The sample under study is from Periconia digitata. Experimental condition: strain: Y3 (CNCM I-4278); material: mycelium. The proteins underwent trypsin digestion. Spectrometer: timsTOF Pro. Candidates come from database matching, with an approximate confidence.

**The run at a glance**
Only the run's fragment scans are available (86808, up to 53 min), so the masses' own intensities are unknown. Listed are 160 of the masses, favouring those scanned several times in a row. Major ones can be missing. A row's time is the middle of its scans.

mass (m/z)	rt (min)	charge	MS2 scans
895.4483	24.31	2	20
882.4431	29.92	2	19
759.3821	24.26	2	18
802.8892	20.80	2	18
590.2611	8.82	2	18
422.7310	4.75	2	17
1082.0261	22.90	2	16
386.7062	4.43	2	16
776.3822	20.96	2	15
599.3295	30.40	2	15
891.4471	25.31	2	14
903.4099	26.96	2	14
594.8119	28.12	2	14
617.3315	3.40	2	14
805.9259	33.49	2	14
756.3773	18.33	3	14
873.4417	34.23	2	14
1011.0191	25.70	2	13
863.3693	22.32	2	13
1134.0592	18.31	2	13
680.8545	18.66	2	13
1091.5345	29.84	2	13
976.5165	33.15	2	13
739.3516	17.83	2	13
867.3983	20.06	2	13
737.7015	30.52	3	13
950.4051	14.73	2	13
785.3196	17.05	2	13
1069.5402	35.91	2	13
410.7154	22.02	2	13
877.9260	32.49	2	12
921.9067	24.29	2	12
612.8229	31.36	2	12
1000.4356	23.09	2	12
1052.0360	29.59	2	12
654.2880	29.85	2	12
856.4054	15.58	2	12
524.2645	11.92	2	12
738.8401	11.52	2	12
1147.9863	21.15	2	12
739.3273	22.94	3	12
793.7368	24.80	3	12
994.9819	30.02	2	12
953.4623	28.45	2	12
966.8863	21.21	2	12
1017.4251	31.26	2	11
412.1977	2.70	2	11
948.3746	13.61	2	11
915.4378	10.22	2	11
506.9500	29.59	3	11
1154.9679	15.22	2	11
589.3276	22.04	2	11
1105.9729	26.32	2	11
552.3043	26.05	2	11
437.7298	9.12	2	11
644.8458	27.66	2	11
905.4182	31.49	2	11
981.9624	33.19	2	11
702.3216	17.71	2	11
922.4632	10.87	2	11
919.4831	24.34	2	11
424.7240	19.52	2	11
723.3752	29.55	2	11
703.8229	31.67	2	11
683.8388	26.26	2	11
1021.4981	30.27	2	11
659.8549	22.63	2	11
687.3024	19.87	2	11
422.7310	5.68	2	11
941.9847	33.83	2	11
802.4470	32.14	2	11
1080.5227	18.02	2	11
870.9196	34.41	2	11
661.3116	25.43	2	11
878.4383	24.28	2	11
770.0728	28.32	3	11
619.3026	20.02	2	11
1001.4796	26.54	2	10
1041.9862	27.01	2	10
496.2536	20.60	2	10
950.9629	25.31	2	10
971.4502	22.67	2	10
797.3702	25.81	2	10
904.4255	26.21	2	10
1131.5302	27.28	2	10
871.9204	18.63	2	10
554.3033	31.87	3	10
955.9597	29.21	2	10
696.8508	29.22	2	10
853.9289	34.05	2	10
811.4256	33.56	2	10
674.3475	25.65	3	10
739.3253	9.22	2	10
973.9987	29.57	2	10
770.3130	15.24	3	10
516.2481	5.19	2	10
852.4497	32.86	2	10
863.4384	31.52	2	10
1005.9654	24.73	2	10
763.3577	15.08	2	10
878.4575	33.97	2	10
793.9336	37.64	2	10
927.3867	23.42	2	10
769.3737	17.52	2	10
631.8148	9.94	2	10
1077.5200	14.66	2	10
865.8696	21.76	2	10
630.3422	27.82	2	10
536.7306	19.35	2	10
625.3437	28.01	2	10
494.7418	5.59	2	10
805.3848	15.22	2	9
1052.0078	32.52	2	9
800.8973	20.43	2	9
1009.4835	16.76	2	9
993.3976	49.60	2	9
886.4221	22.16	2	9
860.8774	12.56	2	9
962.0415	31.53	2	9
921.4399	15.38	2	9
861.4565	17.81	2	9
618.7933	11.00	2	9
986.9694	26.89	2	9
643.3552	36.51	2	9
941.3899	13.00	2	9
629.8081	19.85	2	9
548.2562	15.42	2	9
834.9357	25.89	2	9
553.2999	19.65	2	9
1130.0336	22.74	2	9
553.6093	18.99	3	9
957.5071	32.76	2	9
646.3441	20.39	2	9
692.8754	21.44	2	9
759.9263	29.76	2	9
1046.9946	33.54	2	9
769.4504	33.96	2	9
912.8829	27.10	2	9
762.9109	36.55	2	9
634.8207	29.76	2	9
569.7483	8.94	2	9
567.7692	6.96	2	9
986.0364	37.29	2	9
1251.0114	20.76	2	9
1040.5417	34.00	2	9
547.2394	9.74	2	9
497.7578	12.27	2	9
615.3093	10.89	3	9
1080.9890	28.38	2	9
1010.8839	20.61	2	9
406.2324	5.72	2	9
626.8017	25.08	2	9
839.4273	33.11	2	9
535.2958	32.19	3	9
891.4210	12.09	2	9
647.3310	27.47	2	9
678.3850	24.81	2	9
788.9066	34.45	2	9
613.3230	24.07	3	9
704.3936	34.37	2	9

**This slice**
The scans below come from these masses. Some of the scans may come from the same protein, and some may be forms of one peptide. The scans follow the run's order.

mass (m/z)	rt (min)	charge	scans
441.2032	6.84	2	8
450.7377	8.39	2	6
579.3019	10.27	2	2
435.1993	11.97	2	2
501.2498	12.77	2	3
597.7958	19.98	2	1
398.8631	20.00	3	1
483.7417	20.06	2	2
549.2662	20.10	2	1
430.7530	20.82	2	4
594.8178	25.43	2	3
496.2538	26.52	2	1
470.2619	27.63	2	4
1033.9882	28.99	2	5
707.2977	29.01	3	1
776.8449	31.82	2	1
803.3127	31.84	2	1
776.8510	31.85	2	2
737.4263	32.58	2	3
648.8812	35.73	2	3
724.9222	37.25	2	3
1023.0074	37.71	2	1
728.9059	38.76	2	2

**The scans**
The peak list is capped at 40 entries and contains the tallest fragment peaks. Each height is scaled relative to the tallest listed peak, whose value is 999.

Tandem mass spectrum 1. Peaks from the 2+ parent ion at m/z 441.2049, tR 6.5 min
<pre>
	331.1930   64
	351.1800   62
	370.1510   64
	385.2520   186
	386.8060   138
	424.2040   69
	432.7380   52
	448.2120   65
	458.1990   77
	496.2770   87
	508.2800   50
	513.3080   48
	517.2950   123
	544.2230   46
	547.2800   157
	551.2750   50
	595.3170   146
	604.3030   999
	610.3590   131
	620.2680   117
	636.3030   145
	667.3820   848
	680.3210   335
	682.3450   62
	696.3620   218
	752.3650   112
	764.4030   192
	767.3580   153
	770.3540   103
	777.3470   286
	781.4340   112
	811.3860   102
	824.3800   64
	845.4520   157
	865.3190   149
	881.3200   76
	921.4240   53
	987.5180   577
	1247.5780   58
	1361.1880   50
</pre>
Explained peaks:
448.2120,y4
547.2800,y5
604.3030,y6
767.3580,y7
Likeliest peptide: NYGVGTDR
Match confidence: 0.90
Other candidates: none
From: Catalase-peroxidase (katG, A0A9W4U6S2)

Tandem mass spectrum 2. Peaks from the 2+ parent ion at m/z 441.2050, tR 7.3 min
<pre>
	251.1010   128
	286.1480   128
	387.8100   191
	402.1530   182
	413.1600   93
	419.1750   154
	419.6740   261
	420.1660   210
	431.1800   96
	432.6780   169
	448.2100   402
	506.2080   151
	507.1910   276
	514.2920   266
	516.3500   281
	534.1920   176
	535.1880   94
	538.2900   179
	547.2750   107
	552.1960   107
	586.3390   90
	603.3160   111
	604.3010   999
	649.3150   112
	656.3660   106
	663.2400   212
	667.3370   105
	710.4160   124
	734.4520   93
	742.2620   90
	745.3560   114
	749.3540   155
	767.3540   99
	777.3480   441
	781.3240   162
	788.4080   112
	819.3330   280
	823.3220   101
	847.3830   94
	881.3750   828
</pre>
The same precursor as scan 1. Shared peaks include scan 1's y4, y5, y6 and y7.
Explained peaks:
431.1800,y4-NH3
448.2100,y4
547.2750,y5
604.3010,y6
749.3540,y7-H2O
767.3540,y7
Likeliest peptide: NYGVGTDR
Match confidence: 0.85
Other candidates: none
From: Catalase-peroxidase (katG, A0A9W4U6S2)

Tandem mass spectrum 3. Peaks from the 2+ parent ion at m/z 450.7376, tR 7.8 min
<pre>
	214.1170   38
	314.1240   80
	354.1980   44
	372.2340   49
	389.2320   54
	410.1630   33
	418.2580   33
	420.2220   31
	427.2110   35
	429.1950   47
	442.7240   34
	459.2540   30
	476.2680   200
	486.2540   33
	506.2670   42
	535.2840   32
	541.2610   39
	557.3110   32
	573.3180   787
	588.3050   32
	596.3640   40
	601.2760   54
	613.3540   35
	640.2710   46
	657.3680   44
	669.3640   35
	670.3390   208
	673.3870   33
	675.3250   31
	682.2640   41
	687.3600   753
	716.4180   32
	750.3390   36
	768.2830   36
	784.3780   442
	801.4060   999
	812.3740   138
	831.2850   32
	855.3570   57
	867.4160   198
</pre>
Explained peaks:
214.1170,b2
389.2320,y3
476.2680,y4
573.3180,y5
670.3390,y6-NH3
687.3600,y6
784.3780,y7-NH3
801.4060,y7
Likeliest peptide: VNNPSELK
Match confidence: 0.99
Other candidates: none
From: Catalase-peroxidase (katG, A0A9W4U6S2)

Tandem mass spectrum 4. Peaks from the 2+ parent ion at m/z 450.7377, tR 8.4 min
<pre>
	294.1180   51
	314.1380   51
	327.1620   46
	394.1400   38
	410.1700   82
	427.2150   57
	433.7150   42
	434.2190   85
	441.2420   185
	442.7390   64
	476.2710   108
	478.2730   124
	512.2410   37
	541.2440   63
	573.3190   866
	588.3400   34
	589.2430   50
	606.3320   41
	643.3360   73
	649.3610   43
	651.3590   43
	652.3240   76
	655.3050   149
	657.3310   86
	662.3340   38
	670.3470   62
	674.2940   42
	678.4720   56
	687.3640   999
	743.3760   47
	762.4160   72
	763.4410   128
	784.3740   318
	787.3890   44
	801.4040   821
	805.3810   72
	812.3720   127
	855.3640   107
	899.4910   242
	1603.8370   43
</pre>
Same precursor as scan 3. Shared peaks include that scan's y4, y5, y6 and y7.
Explained peaks:
427.2150,internal PSEL
476.2710,y4
512.2410,b5
573.3190,y5
670.3470,y6-NH3
687.3640,y6
784.3740,y7-NH3
801.4040,y7
Likeliest peptide: VNNPSELK
Match confidence: 0.99
Other candidates: none
From: Catalase-peroxidase (katG, A0A9W4U6S2)

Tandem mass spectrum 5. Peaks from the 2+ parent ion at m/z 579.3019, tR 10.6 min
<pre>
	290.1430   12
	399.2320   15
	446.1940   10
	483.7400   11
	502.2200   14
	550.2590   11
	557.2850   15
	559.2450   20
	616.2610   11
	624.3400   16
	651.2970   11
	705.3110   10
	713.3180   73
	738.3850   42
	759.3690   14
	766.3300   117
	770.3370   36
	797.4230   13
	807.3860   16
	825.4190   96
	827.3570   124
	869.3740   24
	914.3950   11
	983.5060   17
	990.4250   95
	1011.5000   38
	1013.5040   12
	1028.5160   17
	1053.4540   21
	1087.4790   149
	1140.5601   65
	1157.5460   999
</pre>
Explained peaks:
399.2320,b3
624.3400,b5
738.3850,b6
759.3690,y6
797.4230,a7
825.4190,b7
983.5060,y8-H2O
1011.5000,b8
Likeliest peptide: RLEPQNSWK
Match confidence: 0.85
Other candidates: none
From: Catalase-peroxidase (katG, A0A9W4U6S2)

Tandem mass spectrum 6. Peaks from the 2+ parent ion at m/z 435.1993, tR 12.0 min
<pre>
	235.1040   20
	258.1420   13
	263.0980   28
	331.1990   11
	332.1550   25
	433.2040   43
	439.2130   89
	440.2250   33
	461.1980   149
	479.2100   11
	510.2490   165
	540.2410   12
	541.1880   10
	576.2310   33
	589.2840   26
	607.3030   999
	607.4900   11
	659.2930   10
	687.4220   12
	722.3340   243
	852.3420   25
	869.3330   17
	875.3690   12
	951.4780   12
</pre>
Explained peaks:
235.1040,a2
258.1420,y2-H2O
263.0980,b2
332.1550,a3
439.2130,y3
461.1980,internal PAYE
510.2490,y4
576.2310,b5-H2O
589.2840,y5-H2O
607.3030,y5
722.3340,y6
Likeliest peptide: FDPAYEK
Match confidence: 0.85
Other candidates: none
From: Catalase-peroxidase (katG, A0A9W4U6S2)

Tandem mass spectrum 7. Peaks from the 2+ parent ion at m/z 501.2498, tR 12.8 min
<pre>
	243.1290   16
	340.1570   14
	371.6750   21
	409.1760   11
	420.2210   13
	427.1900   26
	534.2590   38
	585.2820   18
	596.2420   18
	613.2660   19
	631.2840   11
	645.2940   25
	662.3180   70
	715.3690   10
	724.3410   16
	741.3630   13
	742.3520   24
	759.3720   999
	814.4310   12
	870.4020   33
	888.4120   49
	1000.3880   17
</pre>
Explained peaks:
243.1290,b2
340.1570,internal PQN
371.6750,y6-NH3^2
420.2210,y3
427.1900,internal PQNS
534.2590,y4
613.2660,internal PQNSW
645.2940,y5-NH3
662.3180,y5
741.3630,y6-H2O
742.3520,y6-NH3
759.3720,y6
870.4020,y7-H2O
888.4120,y7
Likeliest peptide: LEPQNSWK
Match confidence: 0.99
Other candidates: none
From: Catalase-peroxidase (katG, A0A9W4U6S2)

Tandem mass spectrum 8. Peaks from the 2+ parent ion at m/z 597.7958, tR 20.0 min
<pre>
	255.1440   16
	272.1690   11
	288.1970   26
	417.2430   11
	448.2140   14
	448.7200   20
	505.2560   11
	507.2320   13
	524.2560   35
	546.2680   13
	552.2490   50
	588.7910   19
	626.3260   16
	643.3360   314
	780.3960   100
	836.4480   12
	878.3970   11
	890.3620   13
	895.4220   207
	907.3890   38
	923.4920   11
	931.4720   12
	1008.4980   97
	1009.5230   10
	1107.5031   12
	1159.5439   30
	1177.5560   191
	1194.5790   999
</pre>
Explained peaks:
417.2430,y3
448.2140,y7^2
524.2560,a4
552.2490,b4
588.7910,p-H2O^2
643.3360,y5
780.3960,y6
878.3970,y7-NH3
895.4220,y7
907.3890,b7
1008.4980,y8
1194.5790,p
Likeliest peptide: WLDHPEELR
Match confidence: 0.99
Other candidates: none
From: Catalase-peroxidase (katG, A0A9W4U6S2)

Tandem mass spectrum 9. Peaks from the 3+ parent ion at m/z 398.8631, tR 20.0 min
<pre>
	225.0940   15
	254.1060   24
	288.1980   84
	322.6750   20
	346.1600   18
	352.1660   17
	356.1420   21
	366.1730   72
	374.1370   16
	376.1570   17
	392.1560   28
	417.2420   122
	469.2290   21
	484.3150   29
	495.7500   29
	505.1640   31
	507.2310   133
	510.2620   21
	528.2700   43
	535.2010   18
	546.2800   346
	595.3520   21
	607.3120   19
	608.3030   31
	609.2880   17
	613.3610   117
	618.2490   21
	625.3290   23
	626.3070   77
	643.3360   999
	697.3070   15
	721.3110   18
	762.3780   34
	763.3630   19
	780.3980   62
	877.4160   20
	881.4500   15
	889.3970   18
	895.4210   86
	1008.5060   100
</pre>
The same neutral mass as scan 8, at another charge and at about the same time. Recurring here: scan 8's y3, y5, y6, y7 and y8.
Explained peaks:
288.1980,y2
356.1420,internal PEE
366.1730,internal LDH
417.2420,y3
469.2290,internal PEEL
495.7500,y8-H2O^2
528.2700,y4-H2O
546.2800,y4
625.3290,y5-H2O
626.3070,y5-NH3
643.3360,y5
762.3780,y6-H2O
763.3630,y6-NH3
780.3980,y6
877.4160,y7-H2O
895.4210,y7
1008.5060,y8
Likeliest peptide: WLDHPEELR
Match confidence: 0.99
Other candidates: none
From: Catalase-peroxidase (katG, A0A9W4U6S2)

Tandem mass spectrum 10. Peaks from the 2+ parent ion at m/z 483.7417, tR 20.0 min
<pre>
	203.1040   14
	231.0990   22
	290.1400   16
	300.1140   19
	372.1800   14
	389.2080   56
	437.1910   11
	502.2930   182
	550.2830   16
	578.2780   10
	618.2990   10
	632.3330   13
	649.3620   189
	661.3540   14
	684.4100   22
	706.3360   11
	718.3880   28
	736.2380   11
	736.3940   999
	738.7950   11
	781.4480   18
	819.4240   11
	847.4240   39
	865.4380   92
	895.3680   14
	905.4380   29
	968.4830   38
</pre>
Explained peaks:
203.1040,a2
231.0990,b2
290.1400,y2
300.1140,b3-H2O
372.1800,y3-NH3
389.2080,y3
502.2930,y4
550.2830,a5
578.2780,b5
632.3330,y5-NH3
649.3620,y5
718.3880,y6-H2O
736.3940,y6
847.4240,y7-H2O
865.4380,y7
Likeliest peptide: TESFLVDR
Match confidence: 0.99
Other candidates: none
From: Catalase-peroxidase (katG, A0A9W4U6S2)

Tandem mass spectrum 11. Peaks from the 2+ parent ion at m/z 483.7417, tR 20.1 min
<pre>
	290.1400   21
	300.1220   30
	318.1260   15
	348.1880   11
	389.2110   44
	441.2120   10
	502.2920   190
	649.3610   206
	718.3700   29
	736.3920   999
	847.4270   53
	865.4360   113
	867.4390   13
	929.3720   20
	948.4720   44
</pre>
Same precursor as scan 10 and at about the same time. Recurring here: that scan's y2, y3, y4, y5, y6 and y7.
Explained peaks:
290.1400,y2
318.1260,b3
348.1880,internal SFL
389.2110,y3
502.2920,y4
649.3610,y5
736.3920,y6
847.4270,y7-H2O
865.4360,y7
Likeliest peptide: TESFLVDR
Match confidence: 0.99
Other candidates: none
From: Catalase-peroxidase (katG, A0A9W4U6S2)

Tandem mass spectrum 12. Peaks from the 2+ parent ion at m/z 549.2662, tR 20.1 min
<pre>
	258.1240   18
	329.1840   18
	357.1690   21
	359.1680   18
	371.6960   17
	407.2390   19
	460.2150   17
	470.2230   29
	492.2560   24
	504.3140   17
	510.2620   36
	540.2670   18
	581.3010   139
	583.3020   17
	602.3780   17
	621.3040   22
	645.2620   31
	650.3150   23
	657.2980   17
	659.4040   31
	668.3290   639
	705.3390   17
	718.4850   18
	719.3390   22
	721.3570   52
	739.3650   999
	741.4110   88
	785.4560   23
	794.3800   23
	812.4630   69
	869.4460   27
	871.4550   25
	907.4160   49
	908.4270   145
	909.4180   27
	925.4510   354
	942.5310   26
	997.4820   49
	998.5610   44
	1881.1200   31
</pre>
Explained peaks:
359.1680,b3
492.2560,y4-H2O
510.2620,y4
540.2670,p-H2O^2
581.3010,y5
650.3150,y6-H2O
657.2980,b7-H2O
668.3290,y6
721.3570,y7-H2O
739.3650,y7
925.4510,y8
Likeliest peptide: TAWASASTFR
Match confidence: 0.99
Other candidates: none
From: Catalase-peroxidase (katG, A0A9W4U6S2)

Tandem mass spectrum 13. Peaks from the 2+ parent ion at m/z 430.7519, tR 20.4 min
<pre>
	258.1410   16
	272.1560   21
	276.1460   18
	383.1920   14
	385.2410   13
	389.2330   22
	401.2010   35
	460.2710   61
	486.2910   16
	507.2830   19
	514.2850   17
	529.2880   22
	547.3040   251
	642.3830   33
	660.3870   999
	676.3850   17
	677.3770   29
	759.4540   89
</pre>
Explained peaks:
258.1410,y2-H2O
272.1560,internal LSA
385.2410,internal LSAL
389.2330,y3
401.2010,internal SALE
460.2710,y4
529.2880,y5-H2O
547.3040,y5
660.3870,y6
759.4540,y7
Likeliest peptide: TVLSALEK
Match confidence: 0.99
Other candidates: none
From: Catalase-peroxidase (katG, A0A9W4U6S2)

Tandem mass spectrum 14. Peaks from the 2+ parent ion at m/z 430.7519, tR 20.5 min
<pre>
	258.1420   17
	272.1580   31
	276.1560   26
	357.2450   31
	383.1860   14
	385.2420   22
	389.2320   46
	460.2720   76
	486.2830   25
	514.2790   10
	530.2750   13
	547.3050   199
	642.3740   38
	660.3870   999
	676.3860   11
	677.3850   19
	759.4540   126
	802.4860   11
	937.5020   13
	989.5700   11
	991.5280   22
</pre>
The same precursor as scan 13 and at about the same time. Recurring here: that scan's y3, y4, y5, y6 and y7.
Explained peaks:
258.1420,y2-H2O
272.1580,internal LSA
276.1560,y2
385.2420,internal LSAL
389.2320,y3
460.2720,y4
530.2750,y5-NH3
547.3050,y5
642.3740,y6-H2O
660.3870,y6
759.4540,y7
Likeliest peptide: TVLSALEK
Match confidence: 0.99
Other candidates: none
From: Catalase-peroxidase (katG, A0A9W4U6S2)

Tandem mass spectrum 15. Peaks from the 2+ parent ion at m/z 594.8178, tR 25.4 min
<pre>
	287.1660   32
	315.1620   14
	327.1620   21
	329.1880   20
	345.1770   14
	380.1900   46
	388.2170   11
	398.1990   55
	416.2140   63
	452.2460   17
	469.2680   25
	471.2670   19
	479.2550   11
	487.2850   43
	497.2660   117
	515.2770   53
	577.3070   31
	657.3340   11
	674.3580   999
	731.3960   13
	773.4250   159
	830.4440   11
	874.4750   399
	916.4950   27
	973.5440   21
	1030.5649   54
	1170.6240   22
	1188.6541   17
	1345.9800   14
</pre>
Explained peaks:
315.1620,b4
329.1880,y3
345.1770,internal SGVT
388.2170,a5
398.1990,b5-H2O
416.2140,b5
487.2850,y9^2
497.2660,b6-H2O
515.2770,b6
577.3070,y5
657.3340,y6-NH3
674.3580,y6
773.4250,y7
874.4750,y8
973.5440,y9
1030.5649,y10
Likeliest peptide: ASGVTVPFTPGR
Match confidence: 0.99
Other candidates: none
From: Catalase-peroxidase (katG, A0A9W4U6S2)

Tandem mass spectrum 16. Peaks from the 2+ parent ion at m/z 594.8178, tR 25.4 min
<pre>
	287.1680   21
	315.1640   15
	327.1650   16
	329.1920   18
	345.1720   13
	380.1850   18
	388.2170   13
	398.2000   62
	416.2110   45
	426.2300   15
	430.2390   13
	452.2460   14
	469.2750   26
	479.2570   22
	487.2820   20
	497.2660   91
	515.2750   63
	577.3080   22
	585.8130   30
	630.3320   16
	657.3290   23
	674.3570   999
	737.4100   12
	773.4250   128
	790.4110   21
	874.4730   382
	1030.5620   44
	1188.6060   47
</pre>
The same precursor as scan 15 and at about the same time. Recurring here: that scan's b5, b6, y3, y5, y6, y7, y8 and y10.
Explained peaks:
287.1680,a4
315.1640,b4
329.1920,y3
345.1720,internal SGVT
388.2170,a5
398.2000,b5-H2O
416.2110,b5
430.2390,y4
487.2820,a6
497.2660,b6-H2O
515.2750,b6
577.3080,y5
585.8130,p-H2O^2
657.3290,y6-NH3
674.3570,y6
773.4250,y7
874.4730,y8
1030.5620,y10
Likeliest peptide: ASGVTVPFTPGR
Match confidence: 0.99
Other candidates: none
From: Catalase-peroxidase (katG, A0A9W4U6S2)

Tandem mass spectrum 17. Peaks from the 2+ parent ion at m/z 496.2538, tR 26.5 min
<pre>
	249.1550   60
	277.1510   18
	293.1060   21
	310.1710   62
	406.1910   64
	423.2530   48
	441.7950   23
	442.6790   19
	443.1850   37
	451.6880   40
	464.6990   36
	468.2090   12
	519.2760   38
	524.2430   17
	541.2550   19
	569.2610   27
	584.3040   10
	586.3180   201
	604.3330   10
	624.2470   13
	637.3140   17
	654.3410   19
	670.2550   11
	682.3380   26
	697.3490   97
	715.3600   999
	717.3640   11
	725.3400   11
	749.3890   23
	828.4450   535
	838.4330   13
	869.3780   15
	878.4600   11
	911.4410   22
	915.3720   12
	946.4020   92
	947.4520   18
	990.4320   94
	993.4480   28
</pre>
Explained peaks:
249.1550,a2
277.1510,b2
310.1710,y2
406.1910,b3
423.2530,y3
519.2760,internal LEYL
569.2610,b4
586.3180,y4
654.3410,a5
682.3380,b5
697.3490,y5-H2O
715.3600,y5
828.4450,y6
Likeliest peptide: YLEYLYK
Match confidence: 0.99
Other candidates: none
From: Catalase-peroxidase (katG, A0A9W4U6S2)

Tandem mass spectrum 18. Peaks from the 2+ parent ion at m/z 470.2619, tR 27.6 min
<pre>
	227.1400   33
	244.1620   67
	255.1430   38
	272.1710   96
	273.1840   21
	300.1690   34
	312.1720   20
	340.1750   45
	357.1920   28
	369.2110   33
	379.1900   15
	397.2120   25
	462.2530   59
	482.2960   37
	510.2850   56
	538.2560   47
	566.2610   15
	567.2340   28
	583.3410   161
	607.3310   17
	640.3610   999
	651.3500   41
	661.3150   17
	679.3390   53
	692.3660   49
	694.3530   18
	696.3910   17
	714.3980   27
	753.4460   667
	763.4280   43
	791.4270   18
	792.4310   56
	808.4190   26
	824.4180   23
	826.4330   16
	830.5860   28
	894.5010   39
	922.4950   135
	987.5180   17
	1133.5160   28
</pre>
Explained peaks:
227.1400,y2-NH3
244.1620,y2
272.1710,a2
300.1690,b2
312.1720,y6-NH3^2
357.1920,b3
583.3410,y5
640.3610,y6
753.4460,y7
Likeliest peptide: WLGPEIPK
Match confidence: 0.98
Other candidates: none
From: Catalase-peroxidase (katG, A0A9W4U6S2)

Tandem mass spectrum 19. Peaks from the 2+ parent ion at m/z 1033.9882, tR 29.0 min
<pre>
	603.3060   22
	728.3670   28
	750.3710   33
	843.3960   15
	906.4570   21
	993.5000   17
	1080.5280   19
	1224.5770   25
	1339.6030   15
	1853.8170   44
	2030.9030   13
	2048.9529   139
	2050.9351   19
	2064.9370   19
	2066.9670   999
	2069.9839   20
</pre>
Explained peaks:
603.3060,y6
728.3670,b6
750.3710,y7
843.3960,b7
906.4570,y9
993.5000,y10
1080.5280,y11
1224.5770,y13
1339.6030,y14
2066.9670,p
Likeliest peptide: VLNTNWDGSSSGVFTNSPGK
Match confidence: 0.90
Other candidates: none
From: Catalase-peroxidase (katG, A0A9W4U6S2)

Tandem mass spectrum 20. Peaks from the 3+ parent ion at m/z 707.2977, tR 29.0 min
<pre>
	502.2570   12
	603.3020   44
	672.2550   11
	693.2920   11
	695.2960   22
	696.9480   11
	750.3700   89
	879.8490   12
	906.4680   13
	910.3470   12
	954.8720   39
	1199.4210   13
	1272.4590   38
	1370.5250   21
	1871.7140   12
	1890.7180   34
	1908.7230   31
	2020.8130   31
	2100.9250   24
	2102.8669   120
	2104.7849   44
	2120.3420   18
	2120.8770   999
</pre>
Explained peaks:
502.2570,y5
603.3020,y6
750.3700,y7
906.4680,y9
1370.5250,b13
1890.7180,y18-NH3
2020.8130,y19
Likeliest peptide: VLNTNWDGSSSGVFTNSPGK with an iron(III) ion in place of three protons (+52.911 Da) (unlocalised)
Match confidence: 0.40
Other candidates: none
From: Catalase-peroxidase (katG, A0A9W4U6S2), if the peptide is right

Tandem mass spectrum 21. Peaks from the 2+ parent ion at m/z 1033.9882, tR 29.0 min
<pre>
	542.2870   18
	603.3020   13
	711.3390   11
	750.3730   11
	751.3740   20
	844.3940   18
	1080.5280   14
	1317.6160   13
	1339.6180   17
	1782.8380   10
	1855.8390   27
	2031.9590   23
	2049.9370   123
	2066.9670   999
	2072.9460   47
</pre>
Same precursor as scan 19 and at about the same time. Recurring here: that scan's y6, y7, y11 and y14.
Explained peaks:
542.2870,b5
603.3020,y6
711.3390,b6-NH3
750.3730,y7
1080.5280,y11
1317.6160,b13
1339.6180,y14
2066.9670,p
Likeliest peptide: VLNTNWDGSSSGVFTNSPGK
Match confidence: 0.90
Other candidates: none
From: Catalase-peroxidase (katG, A0A9W4U6S2)

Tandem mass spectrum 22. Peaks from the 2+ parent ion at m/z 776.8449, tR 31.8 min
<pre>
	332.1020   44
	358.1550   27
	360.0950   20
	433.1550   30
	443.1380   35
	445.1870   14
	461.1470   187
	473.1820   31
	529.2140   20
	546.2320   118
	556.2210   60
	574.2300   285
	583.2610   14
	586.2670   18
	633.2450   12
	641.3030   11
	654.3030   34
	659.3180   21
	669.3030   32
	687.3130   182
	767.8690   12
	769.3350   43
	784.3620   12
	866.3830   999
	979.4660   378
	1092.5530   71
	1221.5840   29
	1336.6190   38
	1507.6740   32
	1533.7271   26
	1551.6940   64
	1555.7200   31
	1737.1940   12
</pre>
Explained peaks:
332.1020,b3
358.1550,internal DEI
433.1550,a4
443.1380,b4-H2O
461.1470,b4
473.1820,internal DDEI
546.2320,a5
556.2210,b5-H2O
574.2300,b5
583.2610,y5
633.2450,internal PDAFDS
654.3030,y6
659.3180,a6
669.3030,b6-H2O
687.3130,b6
769.3350,y7
784.3620,b7
866.3830,y8
979.4660,y9
1092.5530,y10
1221.5840,y11
1336.6190,y12
Likeliest peptide: TDDEIIPDAFDSSK
Match confidence: 0.99
Other candidates: none
From: Catalase-peroxidase (katG, A0A9W4U6S2)

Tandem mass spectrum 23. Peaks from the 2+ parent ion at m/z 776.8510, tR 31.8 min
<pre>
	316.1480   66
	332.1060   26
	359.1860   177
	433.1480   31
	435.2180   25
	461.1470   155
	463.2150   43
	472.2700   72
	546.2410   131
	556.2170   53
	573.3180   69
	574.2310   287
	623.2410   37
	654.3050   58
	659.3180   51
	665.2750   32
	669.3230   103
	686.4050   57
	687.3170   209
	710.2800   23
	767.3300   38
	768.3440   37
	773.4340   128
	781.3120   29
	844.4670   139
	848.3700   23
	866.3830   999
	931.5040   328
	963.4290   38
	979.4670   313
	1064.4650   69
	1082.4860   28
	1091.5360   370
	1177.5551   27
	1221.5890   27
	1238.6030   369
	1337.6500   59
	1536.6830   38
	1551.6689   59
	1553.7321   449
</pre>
The same precursor as scan 22 and at about the same time. Recurring here: that scan's b3, b4, b5, b6, y6, y8, y9 and y11.
Explained peaks:
332.1060,b3
461.1470,b4
556.2170,b5-H2O
574.2310,b5
654.3050,y6
659.3180,a6
687.3170,b6
848.3700,y8-H2O
866.3830,y8
979.4670,y9
1221.5890,y11
Likeliest peptide: TDDEIIPDAFDSSK
Match confidence: 0.90
Other candidates: none
From: Catalase-peroxidase (katG, A0A9W4U6S2)
Probably mixed in: TDVFC(cam)SASLTLPDK, 2+, precursor 777.37. Ions: b3 316.1480, b4 463.2150, y4 472.2700, y5 573.3180, b5 623.2410, y6 686.4050, b6 710.2800, y7 773.4340, b7 781.3120, y8 844.4670, y9 931.5040, y10 1091.5360, y11 1238.6030

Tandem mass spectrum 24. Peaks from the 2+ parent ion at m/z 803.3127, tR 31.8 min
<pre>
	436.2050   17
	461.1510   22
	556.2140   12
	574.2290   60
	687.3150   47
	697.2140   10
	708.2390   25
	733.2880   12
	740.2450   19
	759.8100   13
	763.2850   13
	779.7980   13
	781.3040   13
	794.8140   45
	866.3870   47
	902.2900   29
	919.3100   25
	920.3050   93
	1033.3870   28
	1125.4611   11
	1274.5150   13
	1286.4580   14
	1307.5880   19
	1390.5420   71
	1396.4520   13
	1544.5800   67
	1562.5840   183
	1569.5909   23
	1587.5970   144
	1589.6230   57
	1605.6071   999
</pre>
Explained peaks:
436.2050,y4
461.1510,b4
556.2140,b5-H2O
574.2290,b5
687.3150,b6
902.2900,y8-NH3
919.3100,y8
1274.5150,y11
1605.6071,p
Likeliest peptide: TDDEIIPDAFDSSK and an iron(III) ion in place of three protons (+52.911 Da), position not fixed by the fragments
Match confidence: 0.40
Other candidates: none
From: Catalase-peroxidase (katG, A0A9W4U6S2), if the peptide is right

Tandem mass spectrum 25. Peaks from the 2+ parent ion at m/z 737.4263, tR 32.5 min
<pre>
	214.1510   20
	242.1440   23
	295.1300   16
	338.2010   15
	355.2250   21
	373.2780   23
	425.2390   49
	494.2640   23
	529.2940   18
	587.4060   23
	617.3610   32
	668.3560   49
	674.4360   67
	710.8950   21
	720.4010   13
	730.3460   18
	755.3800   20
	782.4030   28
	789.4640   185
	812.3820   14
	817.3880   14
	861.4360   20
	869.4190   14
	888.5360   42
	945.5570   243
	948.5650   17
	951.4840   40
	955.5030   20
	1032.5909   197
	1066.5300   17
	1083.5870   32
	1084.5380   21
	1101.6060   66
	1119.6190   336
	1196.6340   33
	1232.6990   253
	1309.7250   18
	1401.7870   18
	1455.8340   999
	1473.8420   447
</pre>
Explained peaks:
214.1510,a2
242.1440,b2
338.2010,b3-NH3
355.2250,b3
373.2780,y3
425.2390,b4-NH3
529.2940,b5
587.4060,y5
668.3560,b7-NH3
674.4360,y6
782.4030,b8-H2O
789.4640,y7
869.4190,b9-H2O
888.5360,y8
945.5570,y9
1032.5909,y10
1084.5380,b11-NH3
1101.6060,y11-H2O
1119.6190,y11
1196.6340,b12-H2O
1232.6990,y12
1309.7250,b13-H2O
1473.8420,p
Likeliest peptide: QILSSGVDSTLLIK
Match confidence: 0.99
Other candidates: none
From: Catalase-peroxidase (katG, A0A9W4U6S2)

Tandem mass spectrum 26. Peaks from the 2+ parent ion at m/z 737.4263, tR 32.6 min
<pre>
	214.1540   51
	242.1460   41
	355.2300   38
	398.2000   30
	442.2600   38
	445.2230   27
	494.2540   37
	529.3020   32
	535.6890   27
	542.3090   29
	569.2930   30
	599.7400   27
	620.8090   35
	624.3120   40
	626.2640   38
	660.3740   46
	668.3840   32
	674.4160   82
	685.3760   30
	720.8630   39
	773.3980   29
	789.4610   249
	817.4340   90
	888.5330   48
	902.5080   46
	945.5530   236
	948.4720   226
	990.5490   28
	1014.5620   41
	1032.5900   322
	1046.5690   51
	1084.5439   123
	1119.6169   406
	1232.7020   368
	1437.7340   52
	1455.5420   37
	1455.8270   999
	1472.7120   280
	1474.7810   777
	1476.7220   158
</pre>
The same precursor as scan 25 and at about the same time. Shared peaks include scan 25's b3, b5, y7, y8, y9, y10, y11 and y12.
Explained peaks:
214.1540,a2
242.1460,b2
355.2300,b3
442.2600,b4
529.3020,b5
569.2930,b6-NH3
685.3760,b7
789.4610,y7
888.5330,y8
945.5530,y9
1014.5620,y10-H2O
1032.5900,y10
1084.5439,b11-NH3
1119.6169,y11
1232.7020,y12
Likeliest peptide: QILSSGVDSTLLIK
Match confidence: 0.90
Other candidates: none
From: Catalase-peroxidase (katG, A0A9W4U6S2)

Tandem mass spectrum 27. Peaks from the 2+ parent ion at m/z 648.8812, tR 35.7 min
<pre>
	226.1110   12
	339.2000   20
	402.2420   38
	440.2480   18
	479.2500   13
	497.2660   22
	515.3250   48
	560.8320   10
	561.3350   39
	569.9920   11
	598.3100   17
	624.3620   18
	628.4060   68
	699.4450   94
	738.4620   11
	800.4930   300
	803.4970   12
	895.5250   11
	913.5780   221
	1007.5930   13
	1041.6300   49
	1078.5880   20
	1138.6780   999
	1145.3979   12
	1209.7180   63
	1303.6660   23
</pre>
Explained peaks:
339.2000,internal PQL
402.2420,y4
440.2480,internal PQLT
479.2500,b5-H2O
497.2660,b5
515.3250,y5
560.8320,y11-H2O^2
561.3350,y11-NH3^2
598.3100,b6
624.3620,internal PQLTAL
628.4060,y6
699.4450,y7
800.4930,y8
895.5250,b9
913.5780,y9
1041.6300,y10
1138.6780,y11
1209.7180,y12
Likeliest peptide: SAPQLTALIGGLR
Match confidence: 0.99
Other candidates: none
From: Catalase-peroxidase (katG, A0A9W4U6S2)

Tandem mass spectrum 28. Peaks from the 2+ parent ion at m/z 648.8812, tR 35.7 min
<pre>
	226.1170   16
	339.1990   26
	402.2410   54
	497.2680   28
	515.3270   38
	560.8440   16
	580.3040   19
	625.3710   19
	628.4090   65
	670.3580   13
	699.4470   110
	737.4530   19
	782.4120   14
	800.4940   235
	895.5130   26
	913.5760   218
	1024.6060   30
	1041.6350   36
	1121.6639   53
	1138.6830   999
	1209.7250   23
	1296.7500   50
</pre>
Same precursor as scan 27 and at about the same time. Shared peaks include scan 27's y5, y6, y7, y8, y9, y10, y11 and y12.
Explained peaks:
226.1170,internal PQ
339.1990,internal PQL
402.2410,y4
497.2680,b5
515.3270,y5
560.8440,y11-H2O^2
580.3040,b6-H2O
628.4090,y6
699.4470,y7
800.4940,y8
895.5130,b9
913.5760,y9
1024.6060,y10-NH3
1041.6350,y10
1121.6639,y11-NH3
1138.6830,y11
1209.7250,y12
1296.7500,p
Likeliest peptide: SAPQLTALIGGLR
Match confidence: 0.99
Other candidates: none
From: Catalase-peroxidase (katG, A0A9W4U6S2)

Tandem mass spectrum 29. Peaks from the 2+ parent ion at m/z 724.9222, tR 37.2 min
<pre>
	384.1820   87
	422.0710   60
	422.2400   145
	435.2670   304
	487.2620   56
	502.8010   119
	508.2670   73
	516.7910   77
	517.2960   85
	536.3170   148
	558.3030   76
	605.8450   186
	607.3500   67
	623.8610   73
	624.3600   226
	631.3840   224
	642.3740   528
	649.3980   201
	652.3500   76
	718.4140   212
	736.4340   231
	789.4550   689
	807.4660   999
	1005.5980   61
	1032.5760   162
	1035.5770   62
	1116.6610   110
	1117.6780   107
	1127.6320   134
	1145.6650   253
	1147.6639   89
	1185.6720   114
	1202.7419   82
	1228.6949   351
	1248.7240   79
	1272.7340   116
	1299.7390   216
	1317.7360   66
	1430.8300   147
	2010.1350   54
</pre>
Explained peaks:
384.1820,internal SAPQ
435.2670,b4
516.7910,b10^2
517.2960,b10^2 iso1
536.3170,b5
623.8610,b12^2
624.3600,y6-H2O
631.3840,b6-H2O
642.3740,y6
649.3980,b6
718.4140,b7-H2O
736.4340,b7
789.4550,b8-H2O
807.4660,b8
1032.5760,b10
1127.6320,b11-H2O
1145.6650,b11
1228.6949,b12-H2O
1299.7390,b13-H2O
1317.7360,b13
Likeliest peptide: AHLLTLSAPQLTAL
Match confidence: 0.99
Other candidates: none
From: Catalase-peroxidase (katG, A0A9W4U6S2)

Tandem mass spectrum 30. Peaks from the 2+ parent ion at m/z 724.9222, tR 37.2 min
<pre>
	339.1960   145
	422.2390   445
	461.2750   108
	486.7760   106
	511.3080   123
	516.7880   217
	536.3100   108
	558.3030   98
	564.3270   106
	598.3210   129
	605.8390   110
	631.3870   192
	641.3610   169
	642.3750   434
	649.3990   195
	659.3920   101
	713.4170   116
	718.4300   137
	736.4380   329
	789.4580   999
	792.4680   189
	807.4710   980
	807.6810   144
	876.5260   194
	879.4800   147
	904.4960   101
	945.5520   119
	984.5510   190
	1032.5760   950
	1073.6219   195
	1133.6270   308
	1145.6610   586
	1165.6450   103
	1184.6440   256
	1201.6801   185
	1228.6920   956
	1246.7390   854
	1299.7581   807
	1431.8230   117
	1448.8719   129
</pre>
Same precursor as scan 29 and at about the same time. The peaks in common include that scan's b5, b6, b7, b8, b10, b10^2, b11 and y6.
Explained peaks:
516.7880,b10^2
536.3100,b5
564.3270,b11-H2O^2
631.3870,b6-H2O
642.3750,y6
649.3990,b6
659.3920,b13^2
713.4170,y7
718.4300,b7-H2O
736.4380,b7
789.4580,b8-H2O
807.4710,b8
1032.5760,b10
1145.6610,b11
1228.6920,b12-H2O
1246.7390,b12
1299.7581,b13-H2O
Likeliest peptide: AHLLTLSAPQLTAL
Match confidence: 0.99
Other candidates: none
From: Catalase-peroxidase (katG, A0A9W4U6S2)

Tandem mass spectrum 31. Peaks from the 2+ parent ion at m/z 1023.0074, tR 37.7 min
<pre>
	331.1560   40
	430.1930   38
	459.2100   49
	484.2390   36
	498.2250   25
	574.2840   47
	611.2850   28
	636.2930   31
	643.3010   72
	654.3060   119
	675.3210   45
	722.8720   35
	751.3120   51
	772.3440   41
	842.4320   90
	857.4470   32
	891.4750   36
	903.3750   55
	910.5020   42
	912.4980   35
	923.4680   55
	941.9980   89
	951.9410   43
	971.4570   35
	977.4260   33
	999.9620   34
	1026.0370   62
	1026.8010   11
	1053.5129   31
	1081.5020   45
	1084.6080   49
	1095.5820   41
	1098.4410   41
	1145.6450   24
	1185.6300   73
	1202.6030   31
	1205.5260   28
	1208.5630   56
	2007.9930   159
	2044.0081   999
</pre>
Explained peaks:
484.2390,b5
574.2840,y5
654.3060,b7-H2O
675.3210,y6
842.4320,b9
971.4570,b10
1202.6030,y10
2044.0081,p
Likeliest peptide: GPDTITSGLEVIWTSEPNK isolated at M+1
Match confidence: 0.85
Other candidates: none
From: Catalase-peroxidase (katG, A0A9W4U6S2)

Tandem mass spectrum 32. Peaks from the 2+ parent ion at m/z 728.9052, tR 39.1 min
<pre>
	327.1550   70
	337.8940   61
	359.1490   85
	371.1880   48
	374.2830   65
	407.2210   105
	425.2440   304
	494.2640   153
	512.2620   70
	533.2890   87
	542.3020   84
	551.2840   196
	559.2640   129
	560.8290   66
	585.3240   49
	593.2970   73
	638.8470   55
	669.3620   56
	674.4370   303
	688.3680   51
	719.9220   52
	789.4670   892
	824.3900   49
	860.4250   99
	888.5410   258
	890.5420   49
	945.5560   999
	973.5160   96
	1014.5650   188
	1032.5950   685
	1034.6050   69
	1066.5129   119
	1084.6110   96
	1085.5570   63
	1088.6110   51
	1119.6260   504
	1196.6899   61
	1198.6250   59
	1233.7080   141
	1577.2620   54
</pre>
Against scan 25, this peptide measures about 17.04 Da lighter. Shared peaks include scan 25's y6, y7, y8, y9, y10 and y11. Moved by the same mass: that scan's b5 to 512.2620.
Explained peaks:
407.2210,b4-H2O
425.2440,b4
494.2640,b5-H2O
512.2620,b5
551.2840,b6-H2O
674.4370,y6
719.9220,p-H2O^2
789.4670,y7
888.5410,y8
945.5560,y9
1014.5650,y10-H2O
1032.5950,y10
1119.6260,y11
Likeliest peptide: (pyro)-QILSSGVDSTLLIK
Match confidence: 0.90
Other candidates: none
From: Catalase-peroxidase (katG, A0A9W4U6S2)

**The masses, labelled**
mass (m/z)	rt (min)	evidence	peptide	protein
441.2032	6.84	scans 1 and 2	NYGVGTDR	katG
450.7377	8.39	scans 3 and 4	VNNPSELK	katG
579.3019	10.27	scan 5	RLEPQNSWK	katG
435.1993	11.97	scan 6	FDPAYEK	katG
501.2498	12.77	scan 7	LEPQNSWK	katG
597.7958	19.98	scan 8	WLDHPEELR	katG
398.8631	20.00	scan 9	WLDHPEELR	katG
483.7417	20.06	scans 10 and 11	TESFLVDR	katG
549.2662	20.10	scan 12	TAWASASTFR	katG
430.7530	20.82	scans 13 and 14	TVLSALEK	katG
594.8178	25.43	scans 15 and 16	ASGVTVPFTPGR	katG
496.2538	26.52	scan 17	YLEYLYK	katG
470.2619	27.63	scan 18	WLGPEIPK	katG
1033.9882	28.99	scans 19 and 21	VLNTNWDGSSSGVFTNSPGK	katG
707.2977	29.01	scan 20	VLNTNWDGSSSGVFTNSPGK plus an iron(III) ion in place of three protons (+52.911 Da), site not determined (only a guess)	katG, if the peptide is right
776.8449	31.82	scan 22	TDDEIIPDAFDSSK	katG
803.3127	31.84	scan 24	TDDEIIPDAFDSSK plus an iron(III) ion in place of three protons (+52.911 Da), site not determined (only a guess)	katG, if the peptide is right
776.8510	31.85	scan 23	TDDEIIPDAFDSSK	katG
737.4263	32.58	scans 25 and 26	QILSSGVDSTLLIK	katG
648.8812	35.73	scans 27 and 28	SAPQLTALIGGLR	katG
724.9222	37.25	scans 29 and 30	AHLLTLSAPQLTAL	katG
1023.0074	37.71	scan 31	GPDTITSGLEVIWTSEPNK isolated at M+1	katG
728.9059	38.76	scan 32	(pyro)-QILSSGVDSTLLIK	katG

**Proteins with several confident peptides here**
- Scans 1, 2, 3, 4, 5, 6, 7, 8, 9, 10, 11, 12, 13, 14, 15, 16, 17, 18, 19, 21, 22, 23, 25, 26, 27, 28, 29, 30, 31 and 32: 18 peptides of Catalase-peroxidase (katG, A0A9W4U6S2). These scans cover residues 322-340, 345-351, 370-383, 398-404, 409-417, 438-445, 473-496, 510-534, 566-577, 602-609 and 612-658 of its 757 residues. Scans 20 and 24 may belong here too.